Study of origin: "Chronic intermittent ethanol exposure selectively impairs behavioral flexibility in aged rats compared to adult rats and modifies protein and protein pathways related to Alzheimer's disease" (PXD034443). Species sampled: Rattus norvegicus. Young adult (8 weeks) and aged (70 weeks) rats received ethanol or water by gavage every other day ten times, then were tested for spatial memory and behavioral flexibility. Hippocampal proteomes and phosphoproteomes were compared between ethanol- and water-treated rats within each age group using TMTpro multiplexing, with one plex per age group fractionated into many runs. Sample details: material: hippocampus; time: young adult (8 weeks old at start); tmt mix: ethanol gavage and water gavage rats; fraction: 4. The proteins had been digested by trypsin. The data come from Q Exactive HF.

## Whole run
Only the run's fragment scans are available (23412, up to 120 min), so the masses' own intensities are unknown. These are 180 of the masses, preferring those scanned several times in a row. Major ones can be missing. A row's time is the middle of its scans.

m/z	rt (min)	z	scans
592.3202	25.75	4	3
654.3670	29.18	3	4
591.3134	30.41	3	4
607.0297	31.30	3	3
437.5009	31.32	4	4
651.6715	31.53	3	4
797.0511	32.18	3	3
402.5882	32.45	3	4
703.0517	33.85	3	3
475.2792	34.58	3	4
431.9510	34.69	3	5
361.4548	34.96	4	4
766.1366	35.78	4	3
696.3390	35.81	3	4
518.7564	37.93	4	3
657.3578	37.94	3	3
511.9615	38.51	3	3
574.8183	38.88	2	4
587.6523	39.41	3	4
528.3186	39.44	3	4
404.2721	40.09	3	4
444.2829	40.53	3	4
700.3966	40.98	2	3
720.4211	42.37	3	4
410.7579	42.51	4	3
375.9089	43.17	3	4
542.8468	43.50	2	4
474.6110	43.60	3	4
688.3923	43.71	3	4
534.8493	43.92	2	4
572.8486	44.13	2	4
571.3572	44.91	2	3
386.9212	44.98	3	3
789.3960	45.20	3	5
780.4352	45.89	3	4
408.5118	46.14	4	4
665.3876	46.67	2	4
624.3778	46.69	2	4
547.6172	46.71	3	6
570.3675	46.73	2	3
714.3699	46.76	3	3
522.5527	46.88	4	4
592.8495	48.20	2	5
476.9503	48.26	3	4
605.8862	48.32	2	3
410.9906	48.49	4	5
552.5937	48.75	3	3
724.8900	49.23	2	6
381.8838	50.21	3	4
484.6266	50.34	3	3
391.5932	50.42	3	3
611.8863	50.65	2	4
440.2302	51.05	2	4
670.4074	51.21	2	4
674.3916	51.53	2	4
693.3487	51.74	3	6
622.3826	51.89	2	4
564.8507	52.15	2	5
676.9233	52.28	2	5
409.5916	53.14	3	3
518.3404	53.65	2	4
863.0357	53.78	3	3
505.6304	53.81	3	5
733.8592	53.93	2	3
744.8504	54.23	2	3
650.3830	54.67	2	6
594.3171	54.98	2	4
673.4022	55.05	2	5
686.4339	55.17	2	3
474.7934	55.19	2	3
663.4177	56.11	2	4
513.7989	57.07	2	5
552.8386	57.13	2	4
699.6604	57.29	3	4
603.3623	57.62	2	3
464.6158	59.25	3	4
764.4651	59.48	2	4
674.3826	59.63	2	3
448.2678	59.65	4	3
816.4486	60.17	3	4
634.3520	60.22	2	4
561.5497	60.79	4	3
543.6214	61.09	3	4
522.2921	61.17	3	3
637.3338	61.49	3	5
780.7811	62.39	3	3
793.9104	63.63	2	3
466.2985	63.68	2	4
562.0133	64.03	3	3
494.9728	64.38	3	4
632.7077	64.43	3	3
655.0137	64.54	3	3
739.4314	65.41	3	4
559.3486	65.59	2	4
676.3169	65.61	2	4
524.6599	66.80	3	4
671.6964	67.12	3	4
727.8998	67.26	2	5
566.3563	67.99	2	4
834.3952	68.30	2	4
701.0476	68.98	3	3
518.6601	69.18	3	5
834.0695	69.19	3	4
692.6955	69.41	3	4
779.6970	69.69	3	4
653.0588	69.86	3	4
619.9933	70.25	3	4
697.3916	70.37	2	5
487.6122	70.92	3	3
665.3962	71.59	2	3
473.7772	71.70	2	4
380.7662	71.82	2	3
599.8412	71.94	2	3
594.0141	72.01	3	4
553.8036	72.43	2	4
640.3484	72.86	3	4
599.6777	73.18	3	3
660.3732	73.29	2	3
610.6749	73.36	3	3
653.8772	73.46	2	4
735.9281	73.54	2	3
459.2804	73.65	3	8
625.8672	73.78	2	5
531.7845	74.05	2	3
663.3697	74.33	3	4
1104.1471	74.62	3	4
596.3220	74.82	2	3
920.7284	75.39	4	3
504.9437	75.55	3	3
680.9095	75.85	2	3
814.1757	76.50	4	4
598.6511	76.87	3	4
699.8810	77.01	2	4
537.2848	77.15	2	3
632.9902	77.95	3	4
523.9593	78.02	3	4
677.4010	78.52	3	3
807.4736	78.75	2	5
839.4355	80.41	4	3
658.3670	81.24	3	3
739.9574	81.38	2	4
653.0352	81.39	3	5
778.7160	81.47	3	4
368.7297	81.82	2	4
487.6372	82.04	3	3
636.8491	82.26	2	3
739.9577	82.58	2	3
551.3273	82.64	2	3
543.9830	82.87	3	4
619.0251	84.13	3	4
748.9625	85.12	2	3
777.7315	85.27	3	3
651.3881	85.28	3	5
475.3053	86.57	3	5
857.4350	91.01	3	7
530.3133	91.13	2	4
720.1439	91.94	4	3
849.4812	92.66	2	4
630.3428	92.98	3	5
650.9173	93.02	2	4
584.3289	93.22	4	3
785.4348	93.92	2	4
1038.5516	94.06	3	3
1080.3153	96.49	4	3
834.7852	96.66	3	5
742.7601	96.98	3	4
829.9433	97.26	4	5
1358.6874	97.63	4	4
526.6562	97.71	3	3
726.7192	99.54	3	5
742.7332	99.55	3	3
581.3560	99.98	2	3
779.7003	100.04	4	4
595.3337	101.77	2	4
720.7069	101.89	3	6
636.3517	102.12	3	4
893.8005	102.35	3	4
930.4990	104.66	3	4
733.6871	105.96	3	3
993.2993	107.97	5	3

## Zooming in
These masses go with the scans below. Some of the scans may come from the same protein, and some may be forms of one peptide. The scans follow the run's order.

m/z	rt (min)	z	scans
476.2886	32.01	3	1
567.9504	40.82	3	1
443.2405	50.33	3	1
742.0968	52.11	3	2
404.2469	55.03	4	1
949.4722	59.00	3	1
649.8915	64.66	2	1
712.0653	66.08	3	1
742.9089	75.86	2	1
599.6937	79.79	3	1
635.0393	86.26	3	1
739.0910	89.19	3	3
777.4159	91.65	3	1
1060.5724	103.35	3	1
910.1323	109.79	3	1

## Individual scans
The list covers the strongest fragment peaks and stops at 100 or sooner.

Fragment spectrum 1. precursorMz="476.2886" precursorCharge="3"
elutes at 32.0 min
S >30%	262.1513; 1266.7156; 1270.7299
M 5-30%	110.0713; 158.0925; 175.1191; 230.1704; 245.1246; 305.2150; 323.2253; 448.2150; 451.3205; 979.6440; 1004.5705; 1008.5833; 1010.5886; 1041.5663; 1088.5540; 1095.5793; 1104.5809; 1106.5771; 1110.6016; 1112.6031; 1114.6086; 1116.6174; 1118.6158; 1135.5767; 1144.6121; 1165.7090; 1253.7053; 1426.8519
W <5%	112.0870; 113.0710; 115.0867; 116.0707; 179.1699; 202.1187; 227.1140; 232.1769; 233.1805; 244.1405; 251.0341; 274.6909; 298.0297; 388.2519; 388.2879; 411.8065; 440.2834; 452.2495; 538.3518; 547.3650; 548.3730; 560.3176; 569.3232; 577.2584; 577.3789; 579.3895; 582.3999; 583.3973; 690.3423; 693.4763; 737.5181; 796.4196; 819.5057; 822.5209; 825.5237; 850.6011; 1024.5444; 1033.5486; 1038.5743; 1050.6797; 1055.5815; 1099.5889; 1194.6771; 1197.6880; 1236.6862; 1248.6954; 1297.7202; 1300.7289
Proposed peptides:
1. (tmtpro)-K(tmtpro)IEADSR: 99%
From: Golgi brefeldin A resistant guanine nucleotide exchange factor 1 (Gbf1, F1M8X9)
Peaks accounted for: Imm-R-NH3 = 112.0870, y1-NH3 = 158.0925, y1 = 175.1191, y2-H2O = 244.1405, y2-NH3 = 245.1246, y2 = 262.1513, whole tag = 305.2150, y4 = 448.2150, y5 = 577.2584, y6 = 690.3423, b1 = 737.5181, b2 = 850.6011, b3 = 979.6440, b4 = 1050.6797, b5 = 1165.7090, precursor = 1426.8519

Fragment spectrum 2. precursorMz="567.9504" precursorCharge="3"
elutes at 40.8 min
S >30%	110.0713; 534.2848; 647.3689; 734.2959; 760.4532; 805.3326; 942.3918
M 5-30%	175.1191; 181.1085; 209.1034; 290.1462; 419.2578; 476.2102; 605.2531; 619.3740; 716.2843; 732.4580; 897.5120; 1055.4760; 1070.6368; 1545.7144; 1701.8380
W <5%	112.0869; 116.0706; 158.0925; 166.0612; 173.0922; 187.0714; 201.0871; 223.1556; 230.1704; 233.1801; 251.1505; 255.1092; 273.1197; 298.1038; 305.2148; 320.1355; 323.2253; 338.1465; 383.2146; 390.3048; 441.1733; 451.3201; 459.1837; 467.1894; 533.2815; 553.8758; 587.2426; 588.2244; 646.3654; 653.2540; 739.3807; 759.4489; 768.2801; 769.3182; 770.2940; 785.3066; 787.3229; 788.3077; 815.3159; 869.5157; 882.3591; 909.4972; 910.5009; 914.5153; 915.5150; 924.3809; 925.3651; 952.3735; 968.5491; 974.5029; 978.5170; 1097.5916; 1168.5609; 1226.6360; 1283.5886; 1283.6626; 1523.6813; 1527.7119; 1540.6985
Proposed peptides:
1. (tmtpro)-NDLIHAEEGEDR: 99%
From: Voltage-dependent N-type calcium channel subunit alpha-1B (Cacna1b, Q02294)
Peaks accounted for: Imm-H = 110.0713, Imm-R-NH3 = 112.0869, y1-NH3 = 158.0925, int(AE-CO) = 173.0922, y1 = 175.1191, int(HA-CO) = 181.1085, int(EG) = 187.0714, int(AE) = 201.0871, int(HA) = 209.1034, int(IH-CO) = 223.1556, int(IH) = 251.1505, y2-NH3 = 273.1197, y2 = 290.1462, whole tag = 305.2148, int(HAE-H2O) = 320.1355, int(HAE) = 338.1465, b1 = 419.2578, y4-NH3 = 459.1837, int(HAEE) = 467.1894, y4 = 476.2102, b2 = 534.2848, y5-H2O = 587.2426, y5-NH3 = 588.2244, y5 = 605.2531, a3 = 619.3740, b3 = 647.3689, y6-H2O = 716.2843, a4 = 732.4580, y6 = 734.2959, b4 = 760.4532, y7-H2O = 787.3229, y7-NH3 = 788.3077, y7 = 805.3326, a5 = 869.5157, b5 = 897.5120, y8-H2O = 924.3809, y8-NH3 = 925.3651, y8 = 942.3918, b6 = 968.5491, y9 = 1055.4760, b7 = 1097.5916, y10 = 1168.5609, b8 = 1226.6360, y11 = 1283.5886, b9 = 1283.6626, precursor = 1701.8380

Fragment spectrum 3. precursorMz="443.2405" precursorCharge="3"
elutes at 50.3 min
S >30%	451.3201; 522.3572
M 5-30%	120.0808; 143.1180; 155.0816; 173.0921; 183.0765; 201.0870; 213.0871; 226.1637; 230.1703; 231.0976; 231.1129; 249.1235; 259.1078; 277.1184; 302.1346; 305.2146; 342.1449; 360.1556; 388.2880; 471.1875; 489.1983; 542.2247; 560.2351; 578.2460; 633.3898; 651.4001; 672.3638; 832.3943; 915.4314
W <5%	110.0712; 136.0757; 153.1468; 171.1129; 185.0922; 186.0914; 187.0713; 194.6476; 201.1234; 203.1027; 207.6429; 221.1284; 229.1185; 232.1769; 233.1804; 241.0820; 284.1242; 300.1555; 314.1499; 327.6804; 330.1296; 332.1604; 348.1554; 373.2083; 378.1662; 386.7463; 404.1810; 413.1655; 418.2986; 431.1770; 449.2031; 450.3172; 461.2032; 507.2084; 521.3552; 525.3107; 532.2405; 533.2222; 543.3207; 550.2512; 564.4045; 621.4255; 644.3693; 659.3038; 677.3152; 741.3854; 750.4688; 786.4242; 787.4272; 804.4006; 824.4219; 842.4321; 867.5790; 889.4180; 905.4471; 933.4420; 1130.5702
Proposed peptides:
1. EFTEAVEAK(tmtpro): 99%
From: Prohibitin 1 (Phb1, P67779)
Peaks accounted for: Imm-F = 120.0808, int(AV-CO) = 143.1180, int(AV) = 171.1129, int(EA-CO) = 173.0921, int(EA-H2O) = 183.0765, int(EA) = 201.0870, int(VE-CO) = 201.1234, int(TE-CO) = 203.1027, int(TE-H2O) = 213.0871, y1(2+) = 226.1637, int(VE) = 229.1185, int(TE) = 231.0976, a2 = 249.1235, b2-H2O = 259.1078, b2 = 277.1184, int(TEA-H2O) = 284.1242, int(EAV) = 300.1555, int(TEA) = 302.1346, whole tag = 305.2146, b3-H2O = 360.1556, b3 = 378.1662, int(FTEA) = 449.2031, y1 = 451.3201, b4-H2O = 489.1983, b4 = 507.2084, y2 = 522.3572, a5 = 550.2512, b5-H2O = 560.2351, b5 = 578.2460, y3-H2O = 633.3898, y3 = 651.4001, b6-H2O = 659.3038, b6 = 677.3152, y4 = 750.4688

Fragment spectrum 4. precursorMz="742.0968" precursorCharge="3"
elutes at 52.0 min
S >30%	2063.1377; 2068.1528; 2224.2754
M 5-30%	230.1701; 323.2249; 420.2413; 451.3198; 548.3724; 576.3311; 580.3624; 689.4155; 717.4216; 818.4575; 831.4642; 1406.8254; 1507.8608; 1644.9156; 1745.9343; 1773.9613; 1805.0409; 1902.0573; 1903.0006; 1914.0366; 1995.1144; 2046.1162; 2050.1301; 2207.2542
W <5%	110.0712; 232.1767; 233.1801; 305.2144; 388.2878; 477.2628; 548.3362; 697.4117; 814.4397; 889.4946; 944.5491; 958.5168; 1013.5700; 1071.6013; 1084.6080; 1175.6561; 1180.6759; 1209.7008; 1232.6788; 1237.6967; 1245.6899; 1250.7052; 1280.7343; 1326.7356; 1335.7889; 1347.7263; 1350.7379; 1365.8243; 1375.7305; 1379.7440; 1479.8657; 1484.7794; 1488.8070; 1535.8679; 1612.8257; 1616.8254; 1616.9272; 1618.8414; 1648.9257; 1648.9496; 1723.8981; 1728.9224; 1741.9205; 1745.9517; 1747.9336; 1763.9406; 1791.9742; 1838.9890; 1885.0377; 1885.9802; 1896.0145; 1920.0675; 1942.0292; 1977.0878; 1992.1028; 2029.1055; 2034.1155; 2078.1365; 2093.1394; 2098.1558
Proposed peptides: no confident match

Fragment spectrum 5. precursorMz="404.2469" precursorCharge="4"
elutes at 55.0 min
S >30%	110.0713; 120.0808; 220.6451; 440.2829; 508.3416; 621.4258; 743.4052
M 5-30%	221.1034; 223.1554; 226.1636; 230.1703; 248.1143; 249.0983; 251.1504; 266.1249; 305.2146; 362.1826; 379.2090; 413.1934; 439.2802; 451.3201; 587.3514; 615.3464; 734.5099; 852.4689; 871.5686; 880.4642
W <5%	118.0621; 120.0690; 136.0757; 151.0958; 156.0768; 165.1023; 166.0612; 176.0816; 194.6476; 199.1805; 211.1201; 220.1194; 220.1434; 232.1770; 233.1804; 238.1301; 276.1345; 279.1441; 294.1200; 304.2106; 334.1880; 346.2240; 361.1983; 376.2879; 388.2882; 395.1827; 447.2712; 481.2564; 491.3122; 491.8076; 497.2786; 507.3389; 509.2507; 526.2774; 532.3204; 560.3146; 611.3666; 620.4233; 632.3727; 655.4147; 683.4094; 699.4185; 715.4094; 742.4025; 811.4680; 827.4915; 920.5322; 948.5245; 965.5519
Proposed peptides:
1. (tmtpro)-YFQHLLGK(tmtpro): 99%
From: Hypoxia up-regulated protein 1 (Hyou1, Q63617)
Peaks accounted for: Imm-H = 110.0713, Imm-F = 120.0808, Imm-Y = 136.0757, int(HL-CO) = 223.1554, y1(2+) = 226.1636, int(QH-CO) = 238.1301, int(HL) = 251.1504, int(QH) = 266.1249, int(FQ) = 276.1345, whole tag = 305.2146, int(QHL) = 379.2090, int(FQH) = 413.1934, a1 = 440.2829, y1 = 451.3201, y2-NH3 = 491.3122, y6-NH3(2+) = 491.8076, b5(2+) = 497.2786, y2 = 508.3416, int(FQHL) = 526.2774, a2 = 587.3514, b2 = 615.3464, y3 = 621.4258, a3 = 715.4094, y4 = 734.5099, b3 = 743.4052, a4 = 852.4689, y5 = 871.5686, b4 = 880.4642

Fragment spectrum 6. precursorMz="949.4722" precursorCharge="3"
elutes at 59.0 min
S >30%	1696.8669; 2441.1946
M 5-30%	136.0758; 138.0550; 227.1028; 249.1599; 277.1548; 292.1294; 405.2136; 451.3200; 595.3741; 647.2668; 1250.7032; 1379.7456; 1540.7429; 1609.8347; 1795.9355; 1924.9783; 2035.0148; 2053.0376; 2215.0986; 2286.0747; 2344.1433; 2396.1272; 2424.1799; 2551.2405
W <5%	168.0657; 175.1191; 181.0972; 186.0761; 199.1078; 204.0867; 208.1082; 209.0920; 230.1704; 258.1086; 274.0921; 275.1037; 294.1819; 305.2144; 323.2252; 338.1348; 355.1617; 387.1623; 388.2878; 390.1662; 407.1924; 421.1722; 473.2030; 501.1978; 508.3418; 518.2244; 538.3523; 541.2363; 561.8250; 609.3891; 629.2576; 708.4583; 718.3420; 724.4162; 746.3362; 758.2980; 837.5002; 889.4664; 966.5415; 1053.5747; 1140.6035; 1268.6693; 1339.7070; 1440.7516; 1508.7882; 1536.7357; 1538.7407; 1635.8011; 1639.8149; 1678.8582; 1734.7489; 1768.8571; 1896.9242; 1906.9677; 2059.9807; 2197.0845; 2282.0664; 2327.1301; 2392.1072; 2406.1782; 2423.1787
Proposed peptides:
1. LYQPEYQEVSTEEQREEISGK(tmtpro): 99%
From: Hypoxia up-regulated protein 1 (Hyou1, Q63617)
Peaks accounted for: Imm-Y = 136.0758, int(PE-CO) = 199.1078, int(PE-H2O) = 209.0920, int(PE) = 227.1028, a2 = 249.1599, int(QE) = 258.1086, b2 = 277.1548, int(YQ) = 292.1294, whole tag = 305.2144, int(QPE) = 355.1617, int(PEY) = 390.1662, b3 = 405.2136, int(EYQ) = 421.1722, y1 = 451.3200, y2 = 508.3418, int(YQPE) = 518.2244, y7(2+) = 561.8250, y3 = 595.3741, int(PEYQE) = 647.2668, y4 = 708.4583, int(PEYQEV) = 746.3362, y5 = 837.5002, y13-H2O(2+) = 889.4664, y6 = 966.5415, y8 = 1250.7032, y9 = 1379.7456, y10 = 1508.7882, y11 = 1609.8347, y12-H2O = 1678.8582, y12 = 1696.8669, y13 = 1795.9355, y14-H2O = 1906.9677, y14 = 1924.9783, y15-H2O = 2035.0148, y15 = 2053.0376, y17-H2O = 2327.1301, y18-H2O = 2424.1799

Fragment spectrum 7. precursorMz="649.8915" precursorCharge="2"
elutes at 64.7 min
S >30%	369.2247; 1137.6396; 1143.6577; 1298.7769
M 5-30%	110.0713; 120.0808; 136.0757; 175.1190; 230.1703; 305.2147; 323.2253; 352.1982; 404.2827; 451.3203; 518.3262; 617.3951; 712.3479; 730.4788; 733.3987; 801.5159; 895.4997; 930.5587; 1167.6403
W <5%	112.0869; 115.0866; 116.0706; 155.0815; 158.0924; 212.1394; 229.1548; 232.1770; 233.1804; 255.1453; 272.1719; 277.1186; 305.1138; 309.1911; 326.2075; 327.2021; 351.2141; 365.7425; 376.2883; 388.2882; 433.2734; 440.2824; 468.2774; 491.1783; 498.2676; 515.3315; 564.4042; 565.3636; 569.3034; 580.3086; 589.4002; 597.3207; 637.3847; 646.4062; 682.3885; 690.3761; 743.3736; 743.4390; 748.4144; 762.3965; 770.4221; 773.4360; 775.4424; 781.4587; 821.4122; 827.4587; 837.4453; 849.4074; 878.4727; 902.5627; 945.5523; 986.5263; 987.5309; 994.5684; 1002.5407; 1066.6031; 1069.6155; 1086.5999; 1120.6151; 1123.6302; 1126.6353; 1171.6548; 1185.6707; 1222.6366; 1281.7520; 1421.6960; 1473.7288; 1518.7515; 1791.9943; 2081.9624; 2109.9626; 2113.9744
Proposed peptides:
1. (tmtpro)-VRGLAWHR: 40%
From: RCG28534 (rCG_28534, A6HUZ6), if the peptide is right
Peaks accounted for: Imm-H = 110.0713, Imm-R-NH3 = 112.0869, y1-NH3 = 158.0924, y1 = 175.1190, whole tag = 305.2147, b4(2+) = 365.7425, a1 = 376.2883, b1 = 404.2827, y4 = 569.3034, a3 = 589.4002, b3 = 617.3951, y5 = 682.3885, b4 = 730.4788, b5 = 801.5159, y7-NH3 = 878.4727, y7 = 895.4997, precursor = 1298.7769

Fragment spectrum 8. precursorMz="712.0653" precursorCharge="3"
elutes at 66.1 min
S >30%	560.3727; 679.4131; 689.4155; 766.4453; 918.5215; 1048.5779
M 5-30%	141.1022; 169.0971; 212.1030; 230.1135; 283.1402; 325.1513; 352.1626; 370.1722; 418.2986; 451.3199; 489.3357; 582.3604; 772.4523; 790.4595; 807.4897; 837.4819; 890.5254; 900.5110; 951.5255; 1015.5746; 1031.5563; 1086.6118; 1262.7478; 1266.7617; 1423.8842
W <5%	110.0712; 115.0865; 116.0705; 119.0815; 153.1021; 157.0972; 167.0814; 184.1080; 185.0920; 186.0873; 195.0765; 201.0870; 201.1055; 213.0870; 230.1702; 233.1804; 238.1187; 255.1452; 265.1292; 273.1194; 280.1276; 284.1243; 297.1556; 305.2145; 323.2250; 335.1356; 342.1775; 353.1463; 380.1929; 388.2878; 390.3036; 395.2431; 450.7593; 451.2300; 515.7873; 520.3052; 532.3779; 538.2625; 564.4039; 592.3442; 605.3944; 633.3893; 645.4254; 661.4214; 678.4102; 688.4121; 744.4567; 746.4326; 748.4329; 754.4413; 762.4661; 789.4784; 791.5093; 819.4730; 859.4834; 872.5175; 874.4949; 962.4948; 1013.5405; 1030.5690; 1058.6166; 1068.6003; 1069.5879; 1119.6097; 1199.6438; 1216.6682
Proposed peptides:
1. (tmtpro)-LAAETQPAPNASPMK(tmtpro): 99%
From: Voltage-dependent N-type calcium channel subunit alpha-1B (Cacna1b, Q02294)
Peaks accounted for: int(PA-CO) = 141.1022, int(SP-CO) = 157.0972, int(SP-H2O) = 167.0814, int(PA) = 169.0971, int(PN-CO) = 184.1080, int(SP) = 185.0920, int(NA) = 186.0873, int(AE) = 201.0870, int(PN) = 212.1030, int(TQ) = 230.1135, int(NAS) = 273.1194, int(APN) = 283.1402, int(QPA) = 297.1556, whole tag = 305.2145, int(PNAS) = 370.1722, int(PAPN) = 380.1929, a1 = 390.3036, b1 = 418.2986, int(PAPNA) = 451.2300, y1 = 451.3199, b2 = 489.3357, y7-H2O(2+) = 515.7873, a3 = 532.3779, int(PAPNAS) = 538.2625, b3 = 560.3727, y2 = 582.3604, a4 = 661.4214, y3 = 679.4131, b4 = 689.4155, y4-H2O = 748.4329, a5 = 762.4661, y4 = 766.4453, b5-H2O = 772.4523, b5 = 790.4595, y5-H2O = 819.4730, y5 = 837.4819, a6 = 890.5254, b6-H2O = 900.5110, b6 = 918.5215, y6 = 951.5255, b7 = 1015.5746, y7-H2O = 1030.5690, y7-NH3 = 1031.5563, y7 = 1048.5779, a8 = 1058.6166, b8-H2O = 1068.6003, b8-NH3 = 1069.5879, b8 = 1086.6118, y8 = 1119.6097, y9-NH3 = 1199.6438, y9 = 1216.6682

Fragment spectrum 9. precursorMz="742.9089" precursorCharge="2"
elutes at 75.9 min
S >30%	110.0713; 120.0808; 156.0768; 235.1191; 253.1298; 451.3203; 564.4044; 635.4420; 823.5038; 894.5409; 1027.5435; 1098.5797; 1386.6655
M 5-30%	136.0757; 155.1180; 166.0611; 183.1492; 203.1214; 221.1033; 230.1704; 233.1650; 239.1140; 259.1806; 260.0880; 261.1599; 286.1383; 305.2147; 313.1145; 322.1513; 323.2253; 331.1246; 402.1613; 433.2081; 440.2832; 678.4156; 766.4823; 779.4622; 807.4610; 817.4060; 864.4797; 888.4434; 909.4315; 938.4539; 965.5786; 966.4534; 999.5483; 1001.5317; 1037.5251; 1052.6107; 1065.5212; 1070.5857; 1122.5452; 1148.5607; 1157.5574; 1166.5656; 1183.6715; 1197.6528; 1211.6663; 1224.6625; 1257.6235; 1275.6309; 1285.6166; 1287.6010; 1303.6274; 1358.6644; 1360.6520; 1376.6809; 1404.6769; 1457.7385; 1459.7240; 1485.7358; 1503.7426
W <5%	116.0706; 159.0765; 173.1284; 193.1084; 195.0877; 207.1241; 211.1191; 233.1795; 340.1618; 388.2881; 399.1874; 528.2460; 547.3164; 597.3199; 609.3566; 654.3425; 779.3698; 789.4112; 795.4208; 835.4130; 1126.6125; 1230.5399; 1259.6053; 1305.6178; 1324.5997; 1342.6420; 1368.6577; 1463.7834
Proposed peptides:
1. FLGDSAAGMAIK(tmtpro): 99%
From: Hypoxia up-regulated protein 1 (Hyou1, Q63617)
Peaks accounted for: Imm-F = 120.0808, a2 = 233.1650, int(GDS) = 260.0880, b2 = 261.1599, int(LGD) = 286.1383, whole tag = 305.2147, int(GDSA) = 331.1246, b4 = 433.2081, y1 = 451.3203, y2 = 564.4044, y3 = 635.4420, y4 = 766.4823, y5 = 823.5038, y6 = 894.5409, y7 = 965.5786, y8 = 1052.6107, y10 = 1224.6625

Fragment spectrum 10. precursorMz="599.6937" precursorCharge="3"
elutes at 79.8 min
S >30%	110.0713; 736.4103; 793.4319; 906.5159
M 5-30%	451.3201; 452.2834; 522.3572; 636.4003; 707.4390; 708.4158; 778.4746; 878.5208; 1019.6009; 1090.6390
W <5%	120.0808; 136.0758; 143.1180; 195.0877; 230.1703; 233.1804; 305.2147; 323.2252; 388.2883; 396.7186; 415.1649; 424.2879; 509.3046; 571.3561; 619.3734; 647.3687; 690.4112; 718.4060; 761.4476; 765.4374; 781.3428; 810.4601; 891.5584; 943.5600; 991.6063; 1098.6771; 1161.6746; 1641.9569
Proposed peptides:
1. (tmtpro)-FFHGLLAANAK(tmtpro): 99%
From: Histamine N-methyltransferase (Hnmt, Q01984)
Peaks accounted for: Imm-H = 110.0713, Imm-F = 120.0808, int(HG) = 195.0877, whole tag = 305.2147, a1 = 424.2879, y1 = 451.3201, b1 = 452.2834, y2 = 522.3572, a2 = 571.3561, y3-NH3 = 619.3734, y3 = 636.4003, y4-NH3 = 690.4112, y4 = 707.4390, a3 = 708.4158, b3-H2O = 718.4060, b3 = 736.4103, y5-NH3 = 761.4476, a4 = 765.4374, y5 = 778.4746, b4 = 793.4319, a5 = 878.5208, y6 = 891.5584, b5 = 906.5159, a6 = 991.6063, b6 = 1019.6009, b7 = 1090.6390, b8 = 1161.6746

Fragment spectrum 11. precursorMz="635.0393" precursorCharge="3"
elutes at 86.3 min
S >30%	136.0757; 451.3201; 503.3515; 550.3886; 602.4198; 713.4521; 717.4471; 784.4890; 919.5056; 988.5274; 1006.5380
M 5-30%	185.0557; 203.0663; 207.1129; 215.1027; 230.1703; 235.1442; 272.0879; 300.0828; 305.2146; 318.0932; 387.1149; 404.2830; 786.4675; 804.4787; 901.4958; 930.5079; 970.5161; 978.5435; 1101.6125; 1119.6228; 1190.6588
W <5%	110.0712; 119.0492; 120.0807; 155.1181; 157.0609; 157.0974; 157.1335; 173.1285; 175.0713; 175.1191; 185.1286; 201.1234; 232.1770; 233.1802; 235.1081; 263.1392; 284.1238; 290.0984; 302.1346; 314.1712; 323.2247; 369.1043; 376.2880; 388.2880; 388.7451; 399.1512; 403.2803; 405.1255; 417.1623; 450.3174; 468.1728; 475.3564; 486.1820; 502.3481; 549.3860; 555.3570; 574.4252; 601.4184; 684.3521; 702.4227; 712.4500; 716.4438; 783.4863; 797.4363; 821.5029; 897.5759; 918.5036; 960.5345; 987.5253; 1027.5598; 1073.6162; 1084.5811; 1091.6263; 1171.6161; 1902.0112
Proposed peptides:
1. (tmtpro)-VVVDSDSLAYVK(tmtpro): 99%
From: Iron-sulfur cluster assembly 2 homolog, mitochondrial (Isca2, A6JDY3)
Peaks accounted for: Imm-Y = 136.0757, int(LA-CO) = 157.1335, int(SL-CO) = 173.1285, int(DS-CO) = 175.0713, int(DS-H2O) = 185.0557, int(LA) = 185.1286, int(SL) = 201.1234, int(DS) = 203.0663, int(AY-CO) = 207.1129, int(VD) = 215.1027, int(AY) = 235.1081, int(YV-CO) = 235.1442, int(YV) = 263.1392, int(SDS-H2O) = 272.0879, int(VDS-H2O) = 284.1238, int(SDS) = 290.0984, int(DSD-H2O) = 300.0828, int(VDS) = 302.1346, whole tag = 305.2146, int(VVD) = 314.1712, int(DSD) = 318.0932, a1 = 376.2880, b1 = 404.2830, int(DSDS) = 405.1255, int(VDSD) = 417.1623, y1 = 451.3201, a2 = 475.3564, b2 = 503.3515, y2 = 550.3886, a3 = 574.4252, b3 = 602.4198, y3 = 713.4521, b4 = 717.4471, y4 = 784.4890, b5-H2O = 786.4675, b5 = 804.4787, y5 = 897.5759, b6-H2O = 901.4958, b6 = 919.5056, a7 = 978.5435, b7-H2O = 988.5274, b7 = 1006.5380, a8 = 1091.6263, b8-H2O = 1101.6125, b8 = 1119.6228, b9 = 1190.6588

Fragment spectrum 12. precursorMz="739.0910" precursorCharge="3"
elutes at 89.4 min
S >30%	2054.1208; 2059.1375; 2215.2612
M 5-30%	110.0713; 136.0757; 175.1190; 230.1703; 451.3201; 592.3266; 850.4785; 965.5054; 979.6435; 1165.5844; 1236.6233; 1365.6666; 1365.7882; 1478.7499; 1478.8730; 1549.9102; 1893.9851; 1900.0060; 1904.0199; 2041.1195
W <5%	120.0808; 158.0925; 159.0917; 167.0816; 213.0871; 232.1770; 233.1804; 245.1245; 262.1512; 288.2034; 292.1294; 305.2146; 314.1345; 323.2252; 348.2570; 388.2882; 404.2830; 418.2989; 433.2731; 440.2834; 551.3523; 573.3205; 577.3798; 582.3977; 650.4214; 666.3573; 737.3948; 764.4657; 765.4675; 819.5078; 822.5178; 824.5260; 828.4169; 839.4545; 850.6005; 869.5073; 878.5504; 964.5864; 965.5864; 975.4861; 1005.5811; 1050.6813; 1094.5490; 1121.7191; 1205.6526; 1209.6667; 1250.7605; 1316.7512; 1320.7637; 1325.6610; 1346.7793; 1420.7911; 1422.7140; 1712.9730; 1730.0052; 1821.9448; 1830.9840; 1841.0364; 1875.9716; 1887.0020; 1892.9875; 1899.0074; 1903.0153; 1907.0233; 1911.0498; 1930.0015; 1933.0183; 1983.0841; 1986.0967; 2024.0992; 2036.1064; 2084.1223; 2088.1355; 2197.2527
Proposed peptides:
1. (tmtpro)-K(tmtpro)LEAAEDIAYQLSR: 99%
From: Prohibitin 1 (Phb1, P67779)
Peaks accounted for: Imm-Y = 136.0757, y1-NH3 = 158.0925, y1 = 175.1190, y2-NH3 = 245.1245, y2 = 262.1512, whole tag = 305.2146, y5 = 666.3573, y6 = 737.3948, y7 = 850.4785, b2 = 850.6005, y8 = 965.5054, b3 = 979.6435, b4 = 1050.6813, y9 = 1094.5490, b5 = 1121.7191, y10 = 1165.5844, y11 = 1236.6233, b6 = 1250.7605, y12 = 1365.6666, b7 = 1365.7882, y13 = 1478.7499, b8 = 1478.8730, b9 = 1549.9102, b10 = 1712.9730, b11 = 1841.0364, precursor = 2215.2612

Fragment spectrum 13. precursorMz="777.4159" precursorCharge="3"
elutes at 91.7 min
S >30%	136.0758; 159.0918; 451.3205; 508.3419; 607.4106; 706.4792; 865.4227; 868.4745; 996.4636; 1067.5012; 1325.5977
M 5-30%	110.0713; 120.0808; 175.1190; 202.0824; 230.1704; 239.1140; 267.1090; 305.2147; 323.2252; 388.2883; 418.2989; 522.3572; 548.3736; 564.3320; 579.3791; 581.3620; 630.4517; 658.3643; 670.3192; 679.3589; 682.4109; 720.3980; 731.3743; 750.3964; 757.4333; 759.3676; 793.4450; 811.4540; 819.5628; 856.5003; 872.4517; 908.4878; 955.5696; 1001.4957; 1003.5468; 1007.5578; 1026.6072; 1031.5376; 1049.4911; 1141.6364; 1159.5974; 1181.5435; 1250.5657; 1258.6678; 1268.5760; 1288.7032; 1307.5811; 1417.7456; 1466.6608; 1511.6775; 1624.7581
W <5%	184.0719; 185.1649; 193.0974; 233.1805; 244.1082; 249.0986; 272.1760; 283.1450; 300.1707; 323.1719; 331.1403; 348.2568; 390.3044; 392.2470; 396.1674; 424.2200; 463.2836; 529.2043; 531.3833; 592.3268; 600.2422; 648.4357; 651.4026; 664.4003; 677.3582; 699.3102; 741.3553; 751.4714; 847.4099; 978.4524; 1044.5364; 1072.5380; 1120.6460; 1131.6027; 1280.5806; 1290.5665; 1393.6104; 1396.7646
Proposed peptides:
1. (tmtpro)-SATDADMANSGWLVVGK(tmtpro): 99%
From: Golgi brefeldin A resistant guanine nucleotide exchange factor 1 (Gbf1, F1M8X9)
Peaks accounted for: Imm-W = 159.0918, int(NS-H2O) = 184.0719, int(NS) = 202.0824, int(GW) = 244.1082, int(WL-CO) = 272.1760, int(WL) = 300.1707, whole tag = 305.2147, int(SGW) = 331.1403, b1 = 392.2470, y1 = 451.3205, b2 = 463.2836, y2 = 508.3419, b3 = 564.3320, y3 = 607.4106, b4 = 679.3589, y4 = 706.4792, b5 = 750.3964, y5 = 819.5628, b6-H2O = 847.4099, b6 = 865.4227, b7-H2O = 978.4524, b7 = 996.4636, b8-H2O = 1049.4911, b8 = 1067.5012, b9 = 1181.5435, b10-H2O = 1250.5657, b10 = 1268.5760, b11-H2O = 1307.5811, b11 = 1325.5977, b12 = 1511.6775, b13 = 1624.7581

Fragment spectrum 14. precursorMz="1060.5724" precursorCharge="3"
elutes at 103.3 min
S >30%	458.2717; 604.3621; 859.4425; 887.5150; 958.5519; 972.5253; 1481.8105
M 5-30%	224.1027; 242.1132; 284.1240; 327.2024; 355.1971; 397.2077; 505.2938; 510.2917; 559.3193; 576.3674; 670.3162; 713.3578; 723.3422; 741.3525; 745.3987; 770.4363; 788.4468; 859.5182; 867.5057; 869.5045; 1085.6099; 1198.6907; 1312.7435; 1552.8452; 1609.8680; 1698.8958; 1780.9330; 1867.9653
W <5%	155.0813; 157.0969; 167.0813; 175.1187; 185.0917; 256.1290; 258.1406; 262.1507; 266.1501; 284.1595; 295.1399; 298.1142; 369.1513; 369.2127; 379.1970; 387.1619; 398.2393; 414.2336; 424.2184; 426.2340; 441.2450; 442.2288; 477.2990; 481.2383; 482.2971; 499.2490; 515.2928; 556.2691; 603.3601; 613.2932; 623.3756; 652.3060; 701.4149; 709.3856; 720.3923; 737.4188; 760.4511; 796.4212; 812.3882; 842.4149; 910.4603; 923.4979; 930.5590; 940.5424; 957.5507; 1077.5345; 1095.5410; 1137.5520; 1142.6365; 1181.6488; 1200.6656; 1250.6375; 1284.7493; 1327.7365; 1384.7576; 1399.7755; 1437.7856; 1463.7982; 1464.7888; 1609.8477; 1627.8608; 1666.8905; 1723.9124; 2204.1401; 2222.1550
Proposed peptides:
1. (tmtpro)-EAVPSVAPSGLSGGGGAPGELIINWTPVSR: 99%
From: Contactin-2 (Cntn2, P22063)
Peaks accounted for: int(PG) = 155.0813, int(PS-CO) = 157.0969, int(PS-H2O) = 167.0813, y1 = 175.1187, int(PS) = 185.0917, int(PSG-H2O) = 224.1027, int(PSG) = 242.1132, int(APS) = 256.1290, y2 = 262.1507, int(VPS-H2O) = 266.1501, int(PGE) = 284.1240, int(VPS) = 284.1595, int(AVPS) = 355.1971, int(PGEL) = 397.2077, y4-NH3 = 441.2450, int(PSGLS) = 442.2288, y4 = 458.2717, a2 = 477.2990, int(PSGLSG) = 499.2490, b2 = 505.2938, int(PGELI) = 510.2917, y5 = 559.3193, a3 = 576.3674, b3 = 604.3621, int(PGELII) = 623.3756, b4 = 701.4149, y6 = 745.3987, a5 = 760.4511, b5-H2O = 770.4363, b5 = 788.4468, y7-NH3 = 842.4149, y7 = 859.4425, a6 = 859.5182, b6-H2O = 869.5045, b6 = 887.5150, a7 = 930.5590, b7-H2O = 940.5424, b7 = 958.5519, y8 = 972.5253, y9 = 1085.6099, b9 = 1142.6365, b10-H2O = 1181.6488, y10 = 1198.6907, a11 = 1284.7493, b11 = 1312.7435, y11 = 1327.7365, y12 = 1384.7576, b12 = 1399.7755, y13-H2O = 1463.7982, y13-NH3 = 1464.7888, y13 = 1481.8105, y14 = 1552.8452, b16-H2O = 1609.8477, y15 = 1609.8680, b16 = 1627.8608, y16 = 1666.8905, b17 = 1698.8958, y17 = 1723.9124, y18 = 1780.9330, y19 = 1867.9653, y23-H2O = 2204.1401, y23 = 2222.1550

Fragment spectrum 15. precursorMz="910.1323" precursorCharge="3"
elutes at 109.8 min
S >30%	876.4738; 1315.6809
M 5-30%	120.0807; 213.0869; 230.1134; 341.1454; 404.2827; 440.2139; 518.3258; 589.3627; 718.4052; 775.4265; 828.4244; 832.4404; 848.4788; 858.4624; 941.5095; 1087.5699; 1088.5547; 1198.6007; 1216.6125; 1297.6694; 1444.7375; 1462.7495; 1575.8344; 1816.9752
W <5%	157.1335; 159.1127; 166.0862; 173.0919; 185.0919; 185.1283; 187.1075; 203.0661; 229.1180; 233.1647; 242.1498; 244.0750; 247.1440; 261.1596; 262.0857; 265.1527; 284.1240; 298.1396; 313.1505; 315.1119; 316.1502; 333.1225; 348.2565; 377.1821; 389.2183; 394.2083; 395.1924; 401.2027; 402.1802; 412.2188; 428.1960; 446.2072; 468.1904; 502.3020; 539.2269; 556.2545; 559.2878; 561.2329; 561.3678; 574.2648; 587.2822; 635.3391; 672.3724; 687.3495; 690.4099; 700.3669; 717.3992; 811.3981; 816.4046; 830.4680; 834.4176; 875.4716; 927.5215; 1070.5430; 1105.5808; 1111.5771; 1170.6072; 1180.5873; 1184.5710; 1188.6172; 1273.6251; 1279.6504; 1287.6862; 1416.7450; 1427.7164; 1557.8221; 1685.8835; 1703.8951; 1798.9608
Proposed peptides:
1. (tmtpro)-VNAEGTPDQVFLQLC(cam)TAIDSVF: 99%
From: Adenylate kinase 5 (Ak5, A0A8I6GL77)
Peaks accounted for: Imm-F = 120.0807, int(AI-CO) = 157.1335, int(SV-CO) = 159.1127, y1 = 166.0862, int(TA) = 173.0919, int(PD-CO) = 185.0919, int(AI) = 185.1283, int(SV) = 187.1075, int(DS) = 203.0661, int(PD) = 213.0869, int(ID) = 229.1180, int(FL-CO) = 233.1647, int(LQ) = 242.1498, int(C(cam)T-H2O) = 244.0750, y2-H2O = 247.1440, int(FL) = 261.1596, int(C(cam)T) = 262.0857, y2 = 265.1527, int(IDS-H2O) = 298.1396, int(C(cam)TA-H2O) = 315.1119, int(IDS) = 316.1502, int(C(cam)TA) = 333.1225, int(PDQ) = 341.1454, int(FLQ) = 389.2183, int(TAID) = 401.2027, int(QLC(cam)) = 402.1802, b1 = 404.2827, int(PDQV) = 440.2139, int(LC(cam)TA) = 446.2072, int(FLQL) = 502.3020, b2 = 518.3258, a3 = 561.3678, int(PDQVF) = 587.2822, b3 = 589.3627, a4 = 690.4099, int(PDQVFL) = 700.3669, b4 = 718.4052, b5 = 775.4265, a6 = 848.4788, b6-H2O = 858.4624, b6 = 876.4738, b8-H2O = 1070.5430, b8 = 1088.5547, a9 = 1188.6172, b9-H2O = 1198.6007, b9 = 1216.6125, a10 = 1287.6862, b10-H2O = 1297.6694, b10 = 1315.6809, b11-H2O = 1444.7375, b11 = 1462.7495, b12-H2O = 1557.8221, b12 = 1575.8344, b13-H2O = 1685.8835, b13 = 1703.8951, b14-H2O = 1798.9608, b14 = 1816.9752

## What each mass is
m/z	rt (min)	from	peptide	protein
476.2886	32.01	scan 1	(tmtpro)-K(tmtpro)IEADSR	Gbf1
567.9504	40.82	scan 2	(tmtpro)-NDLIHAEEGEDR	Cacna1b
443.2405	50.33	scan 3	EFTEAVEAK(tmtpro)	Phb1
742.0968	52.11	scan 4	unlabelled	-
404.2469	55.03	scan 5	(tmtpro)-YFQHLLGK(tmtpro)	Hyou1
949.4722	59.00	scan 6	LYQPEYQEVSTEEQREEISGK(tmtpro)	Hyou1
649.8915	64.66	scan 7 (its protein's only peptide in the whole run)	(tmtpro)-VRGLAWHR (only a guess)	RCG28534 (A6HUZ6), if the peptide is right (rests on one peptide)
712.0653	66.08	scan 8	(tmtpro)-LAAETQPAPNASPMK(tmtpro)	Cacna1b
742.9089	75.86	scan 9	FLGDSAAGMAIK(tmtpro)	Hyou1
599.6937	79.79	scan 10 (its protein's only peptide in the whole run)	(tmtpro)-FFHGLLAANAK(tmtpro)	Hnmt (rests on one peptide)
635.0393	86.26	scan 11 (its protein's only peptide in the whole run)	(tmtpro)-VVVDSDSLAYVK(tmtpro)	Isca2 (rests on one peptide)
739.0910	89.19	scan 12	(tmtpro)-K(tmtpro)LEAAEDIAYQLSR	Phb1
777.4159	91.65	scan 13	(tmtpro)-SATDADMANSGWLVVGK(tmtpro)	Gbf1
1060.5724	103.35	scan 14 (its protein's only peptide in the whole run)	(tmtpro)-EAVPSVAPSGLSGGGGAPGELIINWTPVSR	Cntn2 (rests on one peptide)
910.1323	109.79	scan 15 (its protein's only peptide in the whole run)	(tmtpro)-VNAEGTPDQVFLQLC(cam)TAIDSVF	Ak5 (rests on one peptide)

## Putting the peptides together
- Scans 1 and 13: 2 peptides of Golgi brefeldin A resistant guanine nucleotide exchange factor 1 (Gbf1, F1M8X9). These scans cover residues 1336-1352 and 1532-1538 of its 1862 residues.
- Scans 2 and 8: 2 peptides of Voltage-dependent N-type calcium channel subunit alpha-1B (Cacna1b, Q02294). These scans cover residues 427-438 and 2005-2019 of its 2336 residues.
- Scans 3 and 12: 2 peptides of Prohibitin 1 (Phb1, P67779). These scans cover residues 178-186 and 240-253 of its 272 residues.
- Scans 5, 6 and 9: 3 peptides of Hypoxia up-regulated protein 1 (Hyou1, Q63617). These scans cover residues 80-91, 99-106 and 754-774 of its 999 residues.